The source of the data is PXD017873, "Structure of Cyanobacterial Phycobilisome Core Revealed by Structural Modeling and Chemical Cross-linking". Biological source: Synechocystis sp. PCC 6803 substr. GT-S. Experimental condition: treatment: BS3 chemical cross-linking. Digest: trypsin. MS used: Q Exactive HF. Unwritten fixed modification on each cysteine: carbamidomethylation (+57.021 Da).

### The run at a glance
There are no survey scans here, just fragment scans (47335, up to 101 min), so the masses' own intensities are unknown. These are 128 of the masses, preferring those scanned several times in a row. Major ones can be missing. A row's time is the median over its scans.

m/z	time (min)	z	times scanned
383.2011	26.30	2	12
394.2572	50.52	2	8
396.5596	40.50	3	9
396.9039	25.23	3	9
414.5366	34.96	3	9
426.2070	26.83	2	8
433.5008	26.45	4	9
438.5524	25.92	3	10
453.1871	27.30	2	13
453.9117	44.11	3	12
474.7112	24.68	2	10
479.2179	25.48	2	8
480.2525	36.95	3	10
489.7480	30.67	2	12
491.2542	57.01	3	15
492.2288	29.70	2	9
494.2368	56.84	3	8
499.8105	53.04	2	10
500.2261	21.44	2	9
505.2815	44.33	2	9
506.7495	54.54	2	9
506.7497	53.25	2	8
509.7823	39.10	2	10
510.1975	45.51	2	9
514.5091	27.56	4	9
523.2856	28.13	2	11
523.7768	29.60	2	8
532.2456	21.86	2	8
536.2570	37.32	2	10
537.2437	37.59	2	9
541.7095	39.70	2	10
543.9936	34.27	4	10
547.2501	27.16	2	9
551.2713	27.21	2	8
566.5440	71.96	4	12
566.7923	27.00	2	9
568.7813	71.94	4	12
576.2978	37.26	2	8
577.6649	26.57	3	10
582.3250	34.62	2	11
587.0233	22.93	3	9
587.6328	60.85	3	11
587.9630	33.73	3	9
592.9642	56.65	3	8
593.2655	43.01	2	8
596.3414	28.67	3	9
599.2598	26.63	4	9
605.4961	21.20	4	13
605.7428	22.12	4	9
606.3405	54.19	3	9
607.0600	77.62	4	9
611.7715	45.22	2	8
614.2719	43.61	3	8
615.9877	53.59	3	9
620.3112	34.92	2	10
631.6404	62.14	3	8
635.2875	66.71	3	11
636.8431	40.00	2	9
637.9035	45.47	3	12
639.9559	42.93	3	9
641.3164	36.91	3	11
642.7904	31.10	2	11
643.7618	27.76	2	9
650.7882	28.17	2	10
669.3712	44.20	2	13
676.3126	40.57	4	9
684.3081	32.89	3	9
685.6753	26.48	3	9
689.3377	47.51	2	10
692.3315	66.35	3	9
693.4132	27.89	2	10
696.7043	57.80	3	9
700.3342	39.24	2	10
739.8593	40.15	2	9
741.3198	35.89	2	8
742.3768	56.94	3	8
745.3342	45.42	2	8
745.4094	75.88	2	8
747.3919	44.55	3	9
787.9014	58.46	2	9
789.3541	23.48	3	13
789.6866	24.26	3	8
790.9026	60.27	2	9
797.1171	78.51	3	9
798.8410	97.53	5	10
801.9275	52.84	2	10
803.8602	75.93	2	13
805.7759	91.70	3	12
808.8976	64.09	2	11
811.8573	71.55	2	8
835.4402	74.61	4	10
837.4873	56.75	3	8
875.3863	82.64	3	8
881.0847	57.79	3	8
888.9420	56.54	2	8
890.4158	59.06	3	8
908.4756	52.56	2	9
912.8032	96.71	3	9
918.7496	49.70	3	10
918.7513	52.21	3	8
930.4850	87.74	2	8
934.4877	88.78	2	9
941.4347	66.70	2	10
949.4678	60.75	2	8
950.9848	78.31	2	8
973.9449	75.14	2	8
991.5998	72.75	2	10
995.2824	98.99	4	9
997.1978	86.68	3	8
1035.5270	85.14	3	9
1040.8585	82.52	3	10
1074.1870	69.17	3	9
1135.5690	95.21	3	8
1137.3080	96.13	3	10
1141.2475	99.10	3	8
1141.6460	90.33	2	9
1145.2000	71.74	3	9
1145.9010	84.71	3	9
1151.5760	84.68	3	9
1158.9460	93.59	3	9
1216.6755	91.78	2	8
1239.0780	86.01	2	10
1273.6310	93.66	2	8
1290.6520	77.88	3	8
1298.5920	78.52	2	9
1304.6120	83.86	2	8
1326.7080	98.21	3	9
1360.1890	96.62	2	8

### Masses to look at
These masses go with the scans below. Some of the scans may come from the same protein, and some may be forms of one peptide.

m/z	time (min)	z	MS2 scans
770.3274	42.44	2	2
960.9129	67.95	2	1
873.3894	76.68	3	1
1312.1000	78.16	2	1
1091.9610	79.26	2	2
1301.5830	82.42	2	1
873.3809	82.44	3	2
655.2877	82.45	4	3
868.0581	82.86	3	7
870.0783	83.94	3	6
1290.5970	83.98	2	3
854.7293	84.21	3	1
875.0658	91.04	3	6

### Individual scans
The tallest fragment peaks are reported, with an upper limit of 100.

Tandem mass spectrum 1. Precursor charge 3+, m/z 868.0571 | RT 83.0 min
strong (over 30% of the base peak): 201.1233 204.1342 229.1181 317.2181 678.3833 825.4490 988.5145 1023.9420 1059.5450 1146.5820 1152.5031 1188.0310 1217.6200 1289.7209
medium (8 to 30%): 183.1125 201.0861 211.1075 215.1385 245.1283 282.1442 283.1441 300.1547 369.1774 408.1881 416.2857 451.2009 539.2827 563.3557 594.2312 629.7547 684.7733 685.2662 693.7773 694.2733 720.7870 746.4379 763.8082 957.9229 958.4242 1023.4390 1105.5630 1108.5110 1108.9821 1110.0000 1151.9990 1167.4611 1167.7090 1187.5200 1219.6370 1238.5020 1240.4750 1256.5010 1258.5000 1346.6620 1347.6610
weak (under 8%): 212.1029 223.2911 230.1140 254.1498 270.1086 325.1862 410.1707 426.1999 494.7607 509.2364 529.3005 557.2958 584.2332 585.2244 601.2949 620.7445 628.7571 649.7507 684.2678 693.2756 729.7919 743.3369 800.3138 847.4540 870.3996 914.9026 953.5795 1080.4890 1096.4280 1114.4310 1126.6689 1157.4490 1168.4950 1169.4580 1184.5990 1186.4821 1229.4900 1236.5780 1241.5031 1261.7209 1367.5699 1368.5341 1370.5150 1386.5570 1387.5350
Putative peptide: EVASGLMSSDDAAEASAYFDFVIGK + a sodium ion in place of a proton (+21.982 Da) (site open)
Match probability: 0.90
Source protein: Allophycocyanin alpha chain (apcA, Q01951)
Assignments:
* 204.1342 = y2
* 317.2181 = y3
* 416.2857 = y4
* 563.3557 = y5
* 678.3833 = y6
* 825.4490 = y7
* 988.5145 = y8
* 494.7607 = y8^2
* 1059.5450 = y9
* 1146.5820 = y10
* 1217.6200 = y11
* 1346.6620 = y12
* 957.9229 = y18^2
* 1023.4390 = y19^2
* 1151.9990 = y22^2
* 1187.5200 = y23^2
* 229.1181 = b2
* 300.1547 = b3
* 557.2958 = b6
* 1114.4310 = b11
* 1256.5010 = b13
* 211.1075 = b2-H2O
* 282.1442 = b3-H2O
* 369.1774 = b4-H2O
* 426.1999 = b5-H2O
* 539.2827 = b6-H2O
* 1096.4280 = b11-H2O
* 1167.4611 = b12-H2O
* 1238.5020 = b13-H2O
* 201.1233 = a2
* 529.3005 = a6
* 201.0861 = internal-AE
* 212.1029 = internal-ASA-H2O
* 230.1140 = internal-ASA
* 410.1707 = internal-FDF
* 509.2364 = internal-FDFV
* 958.4242 = y18^2 isotope
* 1188.0310 = y23^2 isotope
* 1347.6610 = y12 isotope

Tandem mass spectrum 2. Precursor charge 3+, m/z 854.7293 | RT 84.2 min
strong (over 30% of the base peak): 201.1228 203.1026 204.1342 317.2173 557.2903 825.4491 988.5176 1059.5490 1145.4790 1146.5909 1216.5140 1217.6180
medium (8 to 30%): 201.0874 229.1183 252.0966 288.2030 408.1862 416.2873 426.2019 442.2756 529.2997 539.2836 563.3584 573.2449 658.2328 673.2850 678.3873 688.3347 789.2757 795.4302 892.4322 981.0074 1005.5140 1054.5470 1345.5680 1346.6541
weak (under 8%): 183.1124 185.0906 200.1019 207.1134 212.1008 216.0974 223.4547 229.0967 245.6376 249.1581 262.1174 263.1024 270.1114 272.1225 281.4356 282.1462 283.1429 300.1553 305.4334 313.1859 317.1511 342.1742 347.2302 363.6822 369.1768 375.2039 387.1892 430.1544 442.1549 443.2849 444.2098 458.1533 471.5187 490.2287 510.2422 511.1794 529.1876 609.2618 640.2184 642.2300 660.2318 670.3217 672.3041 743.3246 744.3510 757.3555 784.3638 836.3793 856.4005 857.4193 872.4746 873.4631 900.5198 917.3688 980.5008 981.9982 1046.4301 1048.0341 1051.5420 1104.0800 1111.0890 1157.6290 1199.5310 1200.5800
Putative peptide: no reliable match

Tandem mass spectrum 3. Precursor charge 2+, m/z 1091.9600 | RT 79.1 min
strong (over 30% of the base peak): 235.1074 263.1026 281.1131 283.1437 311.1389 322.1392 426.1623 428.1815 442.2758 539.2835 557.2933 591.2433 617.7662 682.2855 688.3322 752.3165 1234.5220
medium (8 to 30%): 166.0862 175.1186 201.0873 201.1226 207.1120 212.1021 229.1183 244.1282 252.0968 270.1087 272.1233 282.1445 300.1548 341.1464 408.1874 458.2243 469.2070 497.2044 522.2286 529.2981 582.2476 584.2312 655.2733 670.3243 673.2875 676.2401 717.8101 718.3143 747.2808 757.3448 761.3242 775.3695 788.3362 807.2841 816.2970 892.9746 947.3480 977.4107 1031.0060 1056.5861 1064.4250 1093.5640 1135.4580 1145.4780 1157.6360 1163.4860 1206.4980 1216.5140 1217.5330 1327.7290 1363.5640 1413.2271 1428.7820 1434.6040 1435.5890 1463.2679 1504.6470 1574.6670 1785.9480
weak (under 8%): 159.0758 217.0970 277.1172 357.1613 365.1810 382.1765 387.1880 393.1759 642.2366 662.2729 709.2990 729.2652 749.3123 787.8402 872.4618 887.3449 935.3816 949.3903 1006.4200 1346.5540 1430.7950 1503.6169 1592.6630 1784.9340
Compared with scan 1, this peptide measures about 419.24 Da lighter. Recurring here: that scan's b2, b3 and b6.
Putative peptide: EVASGLMSSDDAAEASAYFDF
Match probability: 0.99
Source protein: Allophycocyanin alpha chain (apcA, Q01951)
Assignments:
* 166.0862 = y1
* 281.1131 = y2
* 428.1815 = y3
* 591.2433 = y4
* 749.3123 = y6
* 949.3903 = y8
* 1206.4980 = y11
* 229.1183 = b2
* 300.1548 = b3
* 387.1880 = b4
* 557.2933 = b6
* 688.3322 = b7
* 775.3695 = b8
* 1163.4860 = b12
* 1234.5220 = b13
* 1363.5640 = b14
* 1434.6040 = b15
* 1592.6630 = b17
* 263.1026 = y2-H2O
* 282.1445 = b3-H2O
* 539.2835 = b6-H2O
* 670.3243 = b7-H2O
* 757.3448 = b8-H2O
* 1145.4780 = b12-H2O
* 1216.5140 = b13-H2O
* 1503.6169 = b16-H2O
* 1574.6670 = b17-H2O
* 201.1226 = a2
* 529.2981 = a6
* 272.1233 = internal-AAE
* 322.1392 = internal-SAY
* 382.1765 = internal-AYF
* 393.1759 = internal-ASAY
* 426.1623 = internal-YFD
* 469.2070 = internal-SAYF
* 497.2044 = internal-AYFD

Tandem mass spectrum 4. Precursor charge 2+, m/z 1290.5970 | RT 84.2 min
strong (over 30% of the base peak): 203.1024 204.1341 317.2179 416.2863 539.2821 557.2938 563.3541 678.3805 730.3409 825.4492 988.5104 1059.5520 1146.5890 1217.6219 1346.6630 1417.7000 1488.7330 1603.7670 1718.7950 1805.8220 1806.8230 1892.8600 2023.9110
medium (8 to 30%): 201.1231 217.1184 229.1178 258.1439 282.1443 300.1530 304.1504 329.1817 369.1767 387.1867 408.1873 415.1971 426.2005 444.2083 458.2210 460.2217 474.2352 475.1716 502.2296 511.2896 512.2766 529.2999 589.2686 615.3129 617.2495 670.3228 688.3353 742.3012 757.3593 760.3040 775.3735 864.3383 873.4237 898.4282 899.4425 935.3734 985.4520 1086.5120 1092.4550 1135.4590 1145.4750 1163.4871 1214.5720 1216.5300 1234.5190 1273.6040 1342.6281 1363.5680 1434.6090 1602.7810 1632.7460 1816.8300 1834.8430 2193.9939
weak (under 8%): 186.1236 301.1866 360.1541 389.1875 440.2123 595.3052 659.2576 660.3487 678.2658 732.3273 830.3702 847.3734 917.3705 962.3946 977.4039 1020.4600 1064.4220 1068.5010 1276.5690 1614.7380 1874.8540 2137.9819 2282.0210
Relative to scan 1, the neutral mass is about 21.97 Da lighter. Shared peaks include that scan's y5, y6, y7, y8, y9, y10, y11 and y12. Moved by the same mass: that scan's b11 to 1092.4550, b13 to 1234.5190.
Putative peptide: EVASGLMSSDDAAEASAYFDFVIGK
Match probability: 0.99
Source protein: Allophycocyanin alpha chain (apcA, Q01951)
Assignments:
* 204.1341 = y2
* 317.2179 = y3
* 416.2863 = y4
* 563.3541 = y5
* 678.3805 = y6
* 825.4492 = y7
* 988.5104 = y8
* 1059.5520 = y9
* 1146.5890 = y10
* 1217.6219 = y11
* 1346.6630 = y12
* 1417.7000 = y13
* 1488.7330 = y14
* 1603.7670 = y15
* 1718.7950 = y16
* 1805.8220 = y17
* 1892.8600 = y18
* 2023.9110 = y19
* 2193.9939 = y21
* 229.1178 = b2
* 300.1530 = b3
* 387.1867 = b4
* 444.2083 = b5
* 557.2938 = b6
* 688.3353 = b7
* 775.3735 = b8
* 1092.4550 = b11
* 1163.4871 = b12
* 1234.5190 = b13
* 1363.5680 = b14
* 1434.6090 = b15
* 186.1236 = y2-H2O
* 1874.8540 = y18-H2O
* 282.1443 = b3-H2O
* 369.1767 = b4-H2O
* 426.2005 = b5-H2O
* 539.2821 = b6-H2O
* 670.3228 = b7-H2O
* 757.3593 = b8-H2O
* 1145.4750 = b12-H2O
* 1216.5300 = b13-H2O
* 201.1231 = a2
* 529.2999 = a6
* 258.1439 = internal-VAS
* 329.1817 = internal-ASGL
* 389.1875 = internal-SGLM
* 1806.8230 = y17 isotope

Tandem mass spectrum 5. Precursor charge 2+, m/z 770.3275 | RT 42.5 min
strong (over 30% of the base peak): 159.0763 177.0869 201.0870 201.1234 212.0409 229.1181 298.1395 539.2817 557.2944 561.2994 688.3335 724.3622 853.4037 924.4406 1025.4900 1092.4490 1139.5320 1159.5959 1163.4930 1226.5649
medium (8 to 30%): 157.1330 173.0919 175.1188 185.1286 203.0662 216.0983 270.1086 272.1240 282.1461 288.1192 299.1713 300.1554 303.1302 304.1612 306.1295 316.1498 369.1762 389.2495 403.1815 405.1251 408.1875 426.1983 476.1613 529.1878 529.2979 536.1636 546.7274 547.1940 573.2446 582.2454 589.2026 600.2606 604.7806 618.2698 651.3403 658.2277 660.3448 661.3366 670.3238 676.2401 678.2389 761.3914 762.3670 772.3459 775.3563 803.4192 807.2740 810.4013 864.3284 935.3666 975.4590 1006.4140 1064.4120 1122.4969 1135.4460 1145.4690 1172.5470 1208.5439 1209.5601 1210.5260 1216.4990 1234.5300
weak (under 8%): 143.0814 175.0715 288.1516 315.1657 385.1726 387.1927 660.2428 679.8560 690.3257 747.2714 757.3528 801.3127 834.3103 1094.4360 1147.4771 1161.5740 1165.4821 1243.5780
Relative to scan 3, this peptide measures about 643.26 Da lighter. The peaks in common include that scan's b2, b3, b4, b6, b7, b8, b12 and b13. Moved by the same mass: scan 3's y8 to 306.1295 (y3 here).
Putative peptide: EVASGLMSSDDAAEAS
Match probability: 0.99
Source protein: Allophycocyanin alpha chain (apcA, Q01951)
Assignments:
* 177.0869 = y2
* 306.1295 = y3
* 229.1181 = b2
* 300.1554 = b3
* 387.1927 = b4
* 557.2944 = b6
* 688.3335 = b7
* 775.3563 = b8
* 1092.4490 = b11
* 1163.4930 = b12
* 1234.5300 = b13
* 159.0763 = y2-H2O
* 288.1192 = y3-H2O
* 660.2428 = y7-H2O
* 747.2714 = y8-H2O
* 834.3103 = y9-H2O
* 1135.4460 = y12-H2O
* 282.1461 = b3-H2O
* 369.1762 = b4-H2O
* 426.1983 = b5-H2O
* 539.2817 = b6-H2O
* 670.3238 = b7-H2O
* 757.3528 = b8-H2O
* 1145.4690 = b12-H2O
* 1216.4990 = b13-H2O
* 201.1234 = a2
* 529.2979 = a6
* 216.0983 = internal-ASG
* 272.1240 = internal-AAE
* 315.1657 = internal-VASG
* 405.1251 = internal-SSDD

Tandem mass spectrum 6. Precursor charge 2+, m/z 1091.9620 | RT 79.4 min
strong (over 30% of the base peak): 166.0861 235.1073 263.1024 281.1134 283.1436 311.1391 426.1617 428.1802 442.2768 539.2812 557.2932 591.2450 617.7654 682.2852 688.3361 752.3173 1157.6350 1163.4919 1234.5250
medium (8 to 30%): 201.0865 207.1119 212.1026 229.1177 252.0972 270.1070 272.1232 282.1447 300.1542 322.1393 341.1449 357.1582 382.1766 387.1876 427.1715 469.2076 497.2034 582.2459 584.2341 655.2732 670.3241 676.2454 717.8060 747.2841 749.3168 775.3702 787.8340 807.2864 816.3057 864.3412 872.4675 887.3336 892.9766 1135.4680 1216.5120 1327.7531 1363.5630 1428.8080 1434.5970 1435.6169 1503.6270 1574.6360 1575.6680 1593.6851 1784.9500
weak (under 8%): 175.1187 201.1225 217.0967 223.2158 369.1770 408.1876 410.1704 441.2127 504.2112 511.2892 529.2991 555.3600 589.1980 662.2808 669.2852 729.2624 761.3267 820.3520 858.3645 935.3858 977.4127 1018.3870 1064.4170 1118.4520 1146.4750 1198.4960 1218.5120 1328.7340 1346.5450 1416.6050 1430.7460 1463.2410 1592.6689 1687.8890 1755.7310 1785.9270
The same precursor as scan 3 and at about the same time. The peaks in common include that scan's b14, b15, b17, y1, y2, y3, y4 and y6.
Putative peptide: EVASGLMSSDDAAEASAYFDF
Match probability: 0.99
Source protein: Allophycocyanin alpha chain (apcA, Q01951)
Assignments:
* 166.0861 = y1
* 281.1134 = y2
* 428.1802 = y3
* 591.2450 = y4
* 662.2808 = y5
* 749.3168 = y6
* 820.3520 = y7
* 229.1177 = b2
* 300.1542 = b3
* 387.1876 = b4
* 557.2932 = b6
* 688.3361 = b7
* 775.3702 = b8
* 977.4127 = b10
* 1163.4919 = b12
* 1234.5250 = b13
* 1363.5630 = b14
* 1434.5970 = b15
* 1592.6689 = b17
* 1755.7310 = b18
* 263.1024 = y2-H2O
* 410.1704 = y3-H2O
* 282.1447 = b3-H2O
* 369.1770 = b4-H2O
* 539.2812 = b6-H2O
* 670.3241 = b7-H2O
* 1216.5120 = b13-H2O
* 1416.6050 = b15-H2O
* 1503.6270 = b16-H2O
* 1574.6360 = b17-H2O
* 201.1225 = a2
* 529.2991 = a6
* 272.1232 = internal-AAE
* 322.1393 = internal-SAY
* 382.1766 = internal-AYF
* 469.2076 = internal-SAYF
* 497.2034 = internal-AYFD
* 1593.6851 = b17 isotope

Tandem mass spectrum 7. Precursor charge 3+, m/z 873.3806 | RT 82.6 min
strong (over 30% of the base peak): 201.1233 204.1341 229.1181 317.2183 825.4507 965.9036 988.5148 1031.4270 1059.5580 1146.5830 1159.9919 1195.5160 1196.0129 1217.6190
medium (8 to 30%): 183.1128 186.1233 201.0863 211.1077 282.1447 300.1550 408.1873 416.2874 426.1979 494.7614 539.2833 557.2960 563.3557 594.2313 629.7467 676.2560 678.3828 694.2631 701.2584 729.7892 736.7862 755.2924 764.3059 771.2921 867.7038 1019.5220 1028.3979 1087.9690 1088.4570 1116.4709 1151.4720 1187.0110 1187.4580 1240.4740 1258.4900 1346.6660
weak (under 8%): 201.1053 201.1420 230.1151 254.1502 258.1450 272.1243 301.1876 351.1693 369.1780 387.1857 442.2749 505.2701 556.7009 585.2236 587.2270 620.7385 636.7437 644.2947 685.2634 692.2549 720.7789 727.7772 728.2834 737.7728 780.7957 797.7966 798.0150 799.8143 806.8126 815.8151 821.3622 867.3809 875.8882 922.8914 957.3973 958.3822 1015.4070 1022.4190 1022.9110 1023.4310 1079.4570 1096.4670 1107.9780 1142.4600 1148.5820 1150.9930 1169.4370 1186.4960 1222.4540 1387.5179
Relative to scan 4, the neutral mass is about 37.94 Da heavier. Recurring here: scan 4's y5, y6, y7, y8, y9, y10, y11 and y12.
Putative peptide: EVASGLMSSDDAAEASAYFDFVIGK and a calcium ion in place of two protons (+37.947 Da), position not fixed by the fragments
Match probability: 0.90
Source protein: Allophycocyanin alpha chain (apcA, Q01951)
Assignments:
* 204.1341 = y2
* 317.2183 = y3
* 416.2874 = y4
* 563.3557 = y5
* 678.3828 = y6
* 825.4507 = y7
* 988.5148 = y8
* 494.7614 = y8^2
* 1059.5580 = y9
* 1146.5830 = y10
* 1217.6190 = y11
* 1346.6660 = y12
* 821.3622 = y15^2
* 965.9036 = y18^2
* 1031.4270 = y19^2
* 1087.9690 = y20^2
* 1116.4709 = y21^2
* 1159.9919 = y22^2
* 1195.5160 = y23^2
* 229.1181 = b2
* 300.1550 = b3
* 387.1857 = b4
* 557.2960 = b6
* 186.1233 = y2-H2O
* 957.3973 = y18-NH3^2
* 1022.4190 = y19-H2O^2
* 1022.9110 = y19-NH3^2
* 1079.4570 = y20-NH3^2
* 1107.9780 = y21-NH3^2
* 1150.9930 = y22-H2O^2
* 1151.4720 = y22-NH3^2
* 1186.4960 = y23-H2O^2
* 1187.0110 = y23-NH3^2
* 211.1077 = b2-H2O
* 282.1447 = b3-H2O
* 369.1780 = b4-H2O
* 426.1979 = b5-H2O
* 539.2833 = b6-H2O
* 201.1233 = a2
* 867.3809 = precursor-H2O^3
* 867.7038 = precursor-NH3^3
* 201.0863 = internal-AE
* 230.1151 = internal-ASA
* 258.1450 = internal-VAS
* 272.1243 = internal-AAE
* 1196.0129 = y23^2 isotope

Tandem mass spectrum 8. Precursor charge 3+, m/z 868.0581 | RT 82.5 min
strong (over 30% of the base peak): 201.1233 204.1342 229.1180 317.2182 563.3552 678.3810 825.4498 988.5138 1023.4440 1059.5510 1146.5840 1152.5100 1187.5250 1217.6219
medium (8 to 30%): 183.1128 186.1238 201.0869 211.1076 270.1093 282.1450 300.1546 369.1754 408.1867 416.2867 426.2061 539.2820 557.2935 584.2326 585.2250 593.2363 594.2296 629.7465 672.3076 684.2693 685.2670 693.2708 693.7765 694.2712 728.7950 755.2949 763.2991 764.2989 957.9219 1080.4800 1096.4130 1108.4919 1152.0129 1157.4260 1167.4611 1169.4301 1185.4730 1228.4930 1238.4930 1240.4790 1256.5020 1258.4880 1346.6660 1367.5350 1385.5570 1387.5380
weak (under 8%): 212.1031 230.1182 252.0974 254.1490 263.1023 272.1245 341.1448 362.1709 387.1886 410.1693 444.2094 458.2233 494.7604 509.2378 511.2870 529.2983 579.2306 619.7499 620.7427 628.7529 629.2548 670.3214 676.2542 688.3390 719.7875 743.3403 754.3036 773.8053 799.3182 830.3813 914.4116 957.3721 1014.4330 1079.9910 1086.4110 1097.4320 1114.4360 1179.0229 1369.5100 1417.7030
The same precursor as scan 1. A modification may sit on another residue here, which would move the fragments between the two sites. Recurring here: that scan's y9, y10, y11, y12, y18^2, y19^2, y22^2 and y23^2.
Putative peptide: EVASGLMSSDDAAEASAYFDFVIGK with a sodium ion in place of a proton (+21.982 Da); the site is not settled
Match probability: 0.90
Source protein: Allophycocyanin alpha chain (apcA, Q01951)
Assignments:
* 204.1342 = y2
* 317.2182 = y3
* 416.2867 = y4
* 563.3552 = y5
* 678.3810 = y6
* 825.4498 = y7
* 988.5138 = y8
* 494.7604 = y8^2
* 1059.5510 = y9
* 1146.5840 = y10
* 1217.6219 = y11
* 1346.6660 = y12
* 1417.7030 = y13
* 914.4116 = y17^2
* 957.9219 = y18^2
* 1023.4440 = y19^2
* 1079.9910 = y20^2
* 1108.4919 = y21^2
* 1152.0129 = y22^2
* 1187.5250 = y23^2
* 229.1180 = b2
* 300.1546 = b3
* 387.1886 = b4
* 444.2094 = b5
* 557.2935 = b6
* 688.3390 = b7
* 1114.4360 = b11
* 1185.4730 = b12
* 1256.5020 = b13
* 1385.5570 = b14
* 186.1238 = y2-H2O
* 1014.4330 = y19-H2O^2
* 1179.0229 = y23-NH3^2
* 211.1076 = b2-H2O
* 282.1450 = b3-H2O
* 369.1754 = b4-H2O
* 539.2820 = b6-H2O
* 670.3214 = b7-H2O
* 1096.4130 = b11-H2O
* 1167.4611 = b12-H2O
* 1238.4930 = b13-H2O
* 1367.5350 = b14-H2O
* 201.1233 = a2
* 529.2983 = a6
* 201.0869 = internal-AE
* 263.1023 = internal-FD
* 272.1245 = internal-AAE
* 362.1709 = internal-DFV
* 410.1693 = internal-FDF
* 509.2378 = internal-FDFV
* 1152.5100 = y22^2 isotope

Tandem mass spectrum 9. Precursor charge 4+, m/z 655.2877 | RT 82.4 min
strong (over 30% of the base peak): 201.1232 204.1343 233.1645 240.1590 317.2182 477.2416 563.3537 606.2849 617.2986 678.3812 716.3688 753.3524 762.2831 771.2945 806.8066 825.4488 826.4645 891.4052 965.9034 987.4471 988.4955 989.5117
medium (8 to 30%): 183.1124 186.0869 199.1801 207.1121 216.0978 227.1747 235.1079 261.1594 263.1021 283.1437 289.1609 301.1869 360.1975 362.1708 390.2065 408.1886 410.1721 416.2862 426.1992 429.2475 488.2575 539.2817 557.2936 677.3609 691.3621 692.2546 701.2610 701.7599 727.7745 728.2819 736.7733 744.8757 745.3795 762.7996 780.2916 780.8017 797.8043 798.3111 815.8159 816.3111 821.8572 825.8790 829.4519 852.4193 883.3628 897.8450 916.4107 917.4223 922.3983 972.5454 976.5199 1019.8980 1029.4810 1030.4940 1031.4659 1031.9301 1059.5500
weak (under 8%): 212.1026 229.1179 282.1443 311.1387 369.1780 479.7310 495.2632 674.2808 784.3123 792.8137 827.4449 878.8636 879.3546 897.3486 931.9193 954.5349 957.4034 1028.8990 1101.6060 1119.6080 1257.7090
Same neutral mass as scan 7, in a different charge state and at about the same time. Recurring here: that scan's y2, y3, y4, y5, y6, y7, y9 and y18^2.
Putative peptide: EVASGLMSSDDAAEASAYFDFVIGK and a calcium ion in place of two protons (+37.947 Da), position not fixed by the fragments
Match probability: 0.90
Source protein: Allophycocyanin alpha chain (apcA, Q01951)
Assignments:
* 204.1343 = y2
* 317.2182 = y3
* 416.2862 = y4
* 563.3537 = y5
* 678.3812 = y6
* 825.4488 = y7
* 1059.5500 = y9
* 744.8757 = y14^2
* 878.8636 = y16^2
* 965.9034 = y18^2
* 229.1179 = b2
* 557.2936 = b6
* 282.1443 = b3-H2O
* 369.1780 = b4-H2O
* 426.1992 = b5-H2O
* 539.2817 = b6-H2O
* 201.1232 = a2
* 216.0978 = internal-ASG
* 362.1708 = internal-DFV
* 410.1721 = internal-FDF
* 745.3795 = y14^2 isotope

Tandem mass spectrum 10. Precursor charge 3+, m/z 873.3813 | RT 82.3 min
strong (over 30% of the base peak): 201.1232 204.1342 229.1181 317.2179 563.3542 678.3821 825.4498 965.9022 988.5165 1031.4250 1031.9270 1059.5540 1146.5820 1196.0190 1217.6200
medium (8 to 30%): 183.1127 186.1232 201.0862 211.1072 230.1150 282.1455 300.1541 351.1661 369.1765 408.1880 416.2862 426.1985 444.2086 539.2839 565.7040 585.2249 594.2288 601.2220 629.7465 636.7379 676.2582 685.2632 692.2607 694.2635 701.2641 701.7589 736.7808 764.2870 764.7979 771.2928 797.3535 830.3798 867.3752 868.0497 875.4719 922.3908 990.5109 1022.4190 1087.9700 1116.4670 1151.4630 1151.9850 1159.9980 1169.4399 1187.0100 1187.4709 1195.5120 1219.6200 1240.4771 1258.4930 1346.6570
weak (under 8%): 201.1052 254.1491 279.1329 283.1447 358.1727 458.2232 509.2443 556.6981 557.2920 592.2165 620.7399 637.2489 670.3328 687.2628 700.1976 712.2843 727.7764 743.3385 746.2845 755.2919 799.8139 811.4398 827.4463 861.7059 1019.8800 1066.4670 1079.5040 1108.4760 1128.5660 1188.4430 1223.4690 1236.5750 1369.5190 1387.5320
Same neutral mass as scan 9, in a different charge state and at about the same time. The peaks in common include scan 9's y2, y3, y4, y5, y6, y7, y9 and y18^2.
Putative peptide: EVASGLMSSDDAAEASAYFDFVIGK and a calcium ion in place of two protons (+37.947 Da), position not fixed by the fragments
Match probability: 0.90
Source protein: Allophycocyanin alpha chain (apcA, Q01951)
Assignments:
* 204.1342 = y2
* 317.2179 = y3
* 416.2862 = y4
* 563.3542 = y5
* 678.3821 = y6
* 825.4498 = y7
* 988.5165 = y8
* 1059.5540 = y9
* 1146.5820 = y10
* 1217.6200 = y11
* 1346.6570 = y12
* 922.3908 = y17^2
* 965.9022 = y18^2
* 1031.4250 = y19^2
* 1087.9700 = y20^2
* 1116.4670 = y21^2
* 1159.9980 = y22^2
* 1195.5120 = y23^2
* 229.1181 = b2
* 300.1541 = b3
* 444.2086 = b5
* 557.2920 = b6
* 186.1232 = y2-H2O
* 1128.5660 = y10-H2O
* 1022.4190 = y19-H2O^2
* 211.1072 = b2-H2O
* 282.1455 = b3-H2O
* 369.1765 = b4-H2O
* 426.1985 = b5-H2O
* 539.2839 = b6-H2O
* 201.1232 = a2
* 867.3752 = precursor-H2O^3
* 201.0862 = internal-AE
* 230.1150 = internal-ASA
* 1031.9270 = y19^2 isotope
* 1196.0190 = y23^2 isotope

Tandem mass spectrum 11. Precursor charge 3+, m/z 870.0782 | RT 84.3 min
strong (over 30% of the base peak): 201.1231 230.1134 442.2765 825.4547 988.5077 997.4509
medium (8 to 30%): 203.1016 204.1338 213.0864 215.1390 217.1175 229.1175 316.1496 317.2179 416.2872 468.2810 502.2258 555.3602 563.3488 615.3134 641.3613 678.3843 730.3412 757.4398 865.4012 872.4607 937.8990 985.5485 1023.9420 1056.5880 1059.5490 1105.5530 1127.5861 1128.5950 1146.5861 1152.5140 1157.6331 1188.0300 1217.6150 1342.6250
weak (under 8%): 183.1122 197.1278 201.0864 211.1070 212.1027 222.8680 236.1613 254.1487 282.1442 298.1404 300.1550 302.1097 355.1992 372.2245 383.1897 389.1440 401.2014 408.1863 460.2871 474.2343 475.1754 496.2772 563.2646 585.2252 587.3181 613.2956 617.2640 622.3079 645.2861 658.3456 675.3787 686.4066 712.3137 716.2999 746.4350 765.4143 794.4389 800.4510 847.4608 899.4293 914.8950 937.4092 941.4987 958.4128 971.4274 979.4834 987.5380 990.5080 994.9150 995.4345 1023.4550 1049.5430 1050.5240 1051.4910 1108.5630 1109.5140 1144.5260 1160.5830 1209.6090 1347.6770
Putative peptide: no reliable match

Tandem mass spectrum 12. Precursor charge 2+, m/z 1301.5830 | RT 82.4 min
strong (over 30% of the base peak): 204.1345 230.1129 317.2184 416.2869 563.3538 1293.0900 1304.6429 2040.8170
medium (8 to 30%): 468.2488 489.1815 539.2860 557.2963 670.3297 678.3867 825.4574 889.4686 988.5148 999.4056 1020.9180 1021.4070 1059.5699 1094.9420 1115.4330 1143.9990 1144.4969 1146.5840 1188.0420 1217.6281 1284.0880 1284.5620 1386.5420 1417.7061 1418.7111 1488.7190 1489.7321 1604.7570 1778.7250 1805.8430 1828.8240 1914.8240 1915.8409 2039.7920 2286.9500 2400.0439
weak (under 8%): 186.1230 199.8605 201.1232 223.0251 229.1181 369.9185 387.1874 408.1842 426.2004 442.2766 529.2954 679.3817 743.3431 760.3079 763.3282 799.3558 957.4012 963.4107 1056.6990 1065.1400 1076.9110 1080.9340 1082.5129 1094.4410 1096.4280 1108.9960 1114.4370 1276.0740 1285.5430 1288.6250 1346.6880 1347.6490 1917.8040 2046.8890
Same neutral mass as scan 8, at another charge and at about the same time. A modification may sit on another residue here, which would move the fragments between the two sites. Shared peaks include that scan's y6, y7, y8, y9, y10, y11, y12 and y13.
Putative peptide: EVASGLMSSDDAAEASAYFDFVIGK, carrying a sodium ion in place of a proton (+21.982 Da) at an undetermined site
Match probability: 0.90
Source protein: Allophycocyanin alpha chain (apcA, Q01951)
Assignments:
* 204.1345 = y2
* 317.2184 = y3
* 416.2869 = y4
* 563.3538 = y5
* 678.3867 = y6
* 825.4574 = y7
* 988.5148 = y8
* 1059.5699 = y9
* 1146.5840 = y10
* 1217.6281 = y11
* 1346.6880 = y12
* 1417.7061 = y13
* 1488.7190 = y14
* 1914.8240 = y18
* 229.1181 = b2
* 387.1874 = b4
* 557.2963 = b6
* 999.4056 = b10
* 1114.4370 = b11
* 2039.7920 = b20
* 186.1230 = y2-H2O
* 426.2004 = b5-H2O
* 539.2860 = b6-H2O
* 670.3297 = b7-H2O
* 1096.4280 = b11-H2O
* 201.1232 = a2
* 529.2954 = a6
* 1293.0900 = precursor-NH3^2
* 230.1129 = internal-ASA

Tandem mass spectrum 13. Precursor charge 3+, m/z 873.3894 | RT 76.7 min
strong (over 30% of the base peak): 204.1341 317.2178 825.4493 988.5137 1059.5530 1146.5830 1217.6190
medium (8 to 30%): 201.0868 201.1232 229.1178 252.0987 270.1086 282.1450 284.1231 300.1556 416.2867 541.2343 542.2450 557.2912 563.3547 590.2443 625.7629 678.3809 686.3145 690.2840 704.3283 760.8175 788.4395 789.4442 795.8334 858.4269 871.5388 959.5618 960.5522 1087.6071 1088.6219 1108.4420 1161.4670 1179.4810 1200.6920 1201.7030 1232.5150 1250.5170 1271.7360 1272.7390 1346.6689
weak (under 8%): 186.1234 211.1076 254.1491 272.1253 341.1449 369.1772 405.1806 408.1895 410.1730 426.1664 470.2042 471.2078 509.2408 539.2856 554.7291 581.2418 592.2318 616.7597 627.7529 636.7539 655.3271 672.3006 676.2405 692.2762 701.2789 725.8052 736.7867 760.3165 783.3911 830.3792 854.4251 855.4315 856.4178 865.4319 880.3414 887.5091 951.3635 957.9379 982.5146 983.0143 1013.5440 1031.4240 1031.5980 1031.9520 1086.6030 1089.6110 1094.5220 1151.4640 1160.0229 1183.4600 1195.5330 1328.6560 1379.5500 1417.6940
Relative to scan 8, the neutral mass is about 15.99 Da heavier. Shared peaks include scan 8's y4, y5, y6, y7, y8, y9, y10 and y11. Shifted by that mass, divided by the ion's charge: that scan's b7 to 704.3283, y23^2 to 1195.5330.
Putative peptide: EVASGLM(+15.99)SSDDAAEASAYFDFVIGK with a sodium ion in place of a proton (+21.982 Da); the site is not settled
Match probability: 0.90
Source protein: Allophycocyanin alpha chain (apcA, Q01951)
Assignments:
* 204.1341 = y2
* 317.2178 = y3
* 416.2867 = y4
* 563.3547 = y5
* 678.3809 = y6
* 825.4493 = y7
* 988.5137 = y8
* 1059.5530 = y9
* 1146.5830 = y10
* 1217.6190 = y11
* 1195.5330 = y23^2
* 830.3792 = y24^3
* 229.1178 = b2
* 300.1556 = b3
* 557.2912 = b6
* 704.3283 = b7
* 1108.4420 = b11
* 1179.4810 = b12
* 1250.5170 = b13
* 186.1234 = y2-H2O
* 211.1076 = b2-H2O
* 282.1450 = b3-H2O
* 369.1772 = b4-H2O
* 539.2856 = b6-H2O
* 686.3145 = b7-H2O
* 1161.4670 = b12-H2O
* 1232.5150 = b13-H2O
* 201.1232 = a2
* 405.1806 = internal-SGLM(+15.99)
* 410.1730 = internal-FDF
* 426.1664 = internal-YFD
* 509.2408 = internal-FDFV

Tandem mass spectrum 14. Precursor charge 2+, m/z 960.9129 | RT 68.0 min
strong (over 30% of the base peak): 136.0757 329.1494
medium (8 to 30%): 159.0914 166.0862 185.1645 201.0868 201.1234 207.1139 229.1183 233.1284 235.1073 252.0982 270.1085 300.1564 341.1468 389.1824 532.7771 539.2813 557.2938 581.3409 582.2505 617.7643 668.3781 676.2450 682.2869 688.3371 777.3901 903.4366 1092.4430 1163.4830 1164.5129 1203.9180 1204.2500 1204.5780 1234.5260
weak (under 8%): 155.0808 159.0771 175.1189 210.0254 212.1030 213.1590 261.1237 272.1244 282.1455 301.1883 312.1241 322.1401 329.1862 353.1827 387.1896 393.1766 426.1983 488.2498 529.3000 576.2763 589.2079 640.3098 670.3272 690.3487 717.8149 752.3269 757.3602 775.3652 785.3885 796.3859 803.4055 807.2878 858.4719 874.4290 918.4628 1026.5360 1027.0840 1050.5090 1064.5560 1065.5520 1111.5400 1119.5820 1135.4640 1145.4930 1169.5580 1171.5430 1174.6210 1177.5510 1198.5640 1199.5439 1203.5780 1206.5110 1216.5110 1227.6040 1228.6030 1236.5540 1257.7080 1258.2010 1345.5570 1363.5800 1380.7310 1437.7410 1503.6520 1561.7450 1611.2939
Relative to scan 3, this peptide measures about 262.09 Da lighter. The peaks in common include scan 3's b4, b6, b7, b8, b12, b13, b14 and y1. Shifted by that mass: that scan's y4 to 329.1494 (y2 here).
Putative peptide: EVASGLMSSDDAAEASAYF
Match probability: 0.99
Source protein: Allophycocyanin alpha chain (apcA, Q01951)
Assignments:
* 166.0862 = y1
* 329.1494 = y2
* 229.1183 = b2
* 300.1564 = b3
* 387.1896 = b4
* 557.2938 = b6
* 688.3371 = b7
* 775.3652 = b8
* 1092.4430 = b11
* 1163.4830 = b12
* 1234.5260 = b13
* 1363.5800 = b14
* 282.1455 = b3-H2O
* 426.1983 = b5-H2O
* 539.2813 = b6-H2O
* 670.3272 = b7-H2O
* 757.3602 = b8-H2O
* 1145.4930 = b12-H2O
* 1216.5110 = b13-H2O
* 1345.5570 = b14-H2O
* 201.1234 = a2
* 529.3000 = a6
* 159.0771 = internal-AS
* 201.0868 = internal-AE
* 207.1139 = internal-AY-CO
* 235.1073 = internal-AY
* 272.1244 = internal-AAE
* 322.1401 = internal-SAY
* 389.1824 = internal-SGLM
* 393.1766 = internal-ASAY
* 136.0757 = imm Y

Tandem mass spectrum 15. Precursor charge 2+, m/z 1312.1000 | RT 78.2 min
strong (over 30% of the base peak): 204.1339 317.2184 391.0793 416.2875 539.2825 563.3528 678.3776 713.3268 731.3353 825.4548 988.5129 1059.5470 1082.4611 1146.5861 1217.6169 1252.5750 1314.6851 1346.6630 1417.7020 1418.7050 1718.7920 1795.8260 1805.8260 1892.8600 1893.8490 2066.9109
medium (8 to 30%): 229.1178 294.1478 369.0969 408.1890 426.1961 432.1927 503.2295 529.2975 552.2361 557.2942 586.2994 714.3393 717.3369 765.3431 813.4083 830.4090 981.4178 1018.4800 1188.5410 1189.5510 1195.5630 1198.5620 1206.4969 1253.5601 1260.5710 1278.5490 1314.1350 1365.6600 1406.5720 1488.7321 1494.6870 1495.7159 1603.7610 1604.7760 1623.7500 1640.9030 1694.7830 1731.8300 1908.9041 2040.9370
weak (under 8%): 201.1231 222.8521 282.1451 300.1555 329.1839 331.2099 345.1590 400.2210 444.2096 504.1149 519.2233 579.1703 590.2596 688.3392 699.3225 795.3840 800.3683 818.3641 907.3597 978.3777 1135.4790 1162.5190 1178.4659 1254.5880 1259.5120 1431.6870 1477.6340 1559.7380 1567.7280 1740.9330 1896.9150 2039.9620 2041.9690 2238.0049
Putative peptide: no confident match

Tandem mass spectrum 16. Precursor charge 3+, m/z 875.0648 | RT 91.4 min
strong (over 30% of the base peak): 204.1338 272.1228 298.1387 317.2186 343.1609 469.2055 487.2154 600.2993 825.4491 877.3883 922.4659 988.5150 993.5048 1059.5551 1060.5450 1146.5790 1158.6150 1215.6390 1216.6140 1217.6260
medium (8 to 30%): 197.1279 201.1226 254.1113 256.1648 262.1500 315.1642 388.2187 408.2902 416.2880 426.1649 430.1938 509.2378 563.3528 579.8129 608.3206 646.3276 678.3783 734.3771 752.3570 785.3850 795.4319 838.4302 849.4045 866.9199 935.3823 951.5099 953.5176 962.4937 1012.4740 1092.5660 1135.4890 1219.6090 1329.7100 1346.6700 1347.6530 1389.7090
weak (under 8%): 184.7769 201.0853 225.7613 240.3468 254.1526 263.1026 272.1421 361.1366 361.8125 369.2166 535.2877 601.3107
Against scan 4, the neutral mass is about 42.99 Da heavier. Recurring here: that scan's y5, y6, y7, y8, y9, y10, y11 and y12. Moved by the same mass: that scan's b6 to 600.2993.
Putative peptide: (+43.01)-EVASGLMSSDDAAEASAYFDFVIGK
Match probability: 0.90
Source protein: Allophycocyanin alpha chain (apcA, Q01951)
Assignments:
* 204.1338 = y2
* 317.2186 = y3
* 416.2880 = y4
* 563.3528 = y5
* 678.3783 = y6
* 825.4491 = y7
* 988.5150 = y8
* 1059.5551 = y9
* 1146.5790 = y10
* 1217.6260 = y11
* 1346.6700 = y12
* 272.1228 = b2
* 343.1609 = b3
* 430.1938 = b4
* 487.2154 = b5
* 600.2993 = b6
* 254.1113 = b2-H2O
* 469.2055 = b5-H2O
* 315.1642 = a3
* 201.0853 = internal-AE
* 263.1026 = internal-FD
* 426.1649 = internal-YFD
* 509.2378 = internal-FDFV

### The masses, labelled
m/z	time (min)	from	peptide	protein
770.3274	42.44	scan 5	EVASGLMSSDDAAEAS	apcA
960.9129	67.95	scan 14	EVASGLMSSDDAAEASAYF	apcA
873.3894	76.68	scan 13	EVASGLM(+15.99)SSDDAAEASAYFDFVIGK with a sodium ion in place of a proton (+21.982 Da) (unlocalised)	apcA
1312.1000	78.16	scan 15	unknown	-
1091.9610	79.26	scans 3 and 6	EVASGLMSSDDAAEASAYFDF	apcA
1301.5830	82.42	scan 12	EVASGLMSSDDAAEASAYFDFVIGK, carrying a sodium ion in place of a proton (+21.982 Da) at an undetermined site	apcA
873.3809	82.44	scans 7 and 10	EVASGLMSSDDAAEASAYFDFVIGK with a calcium ion in place of two protons (+37.947 Da); the site is not settled	apcA
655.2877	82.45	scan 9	EVASGLMSSDDAAEASAYFDFVIGK, carrying a calcium ion in place of two protons (+37.947 Da) at an undetermined site	apcA
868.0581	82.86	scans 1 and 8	EVASGLMSSDDAAEASAYFDFVIGK, carrying a sodium ion in place of a proton (+21.982 Da) at an undetermined site	apcA
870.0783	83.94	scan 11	unknown	-
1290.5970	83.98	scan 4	EVASGLMSSDDAAEASAYFDFVIGK	apcA
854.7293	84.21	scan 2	unknown	-
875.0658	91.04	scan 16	(+43.01)-EVASGLMSSDDAAEASAYFDFVIGK	apcA

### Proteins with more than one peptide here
- Scans 1, 3, 4, 5, 6, 7, 8, 9, 10, 12, 13, 14 and 16: 4 peptides of Allophycocyanin alpha chain (apcA, Q01951). These scans cover residues 135-159 of its 161 residues.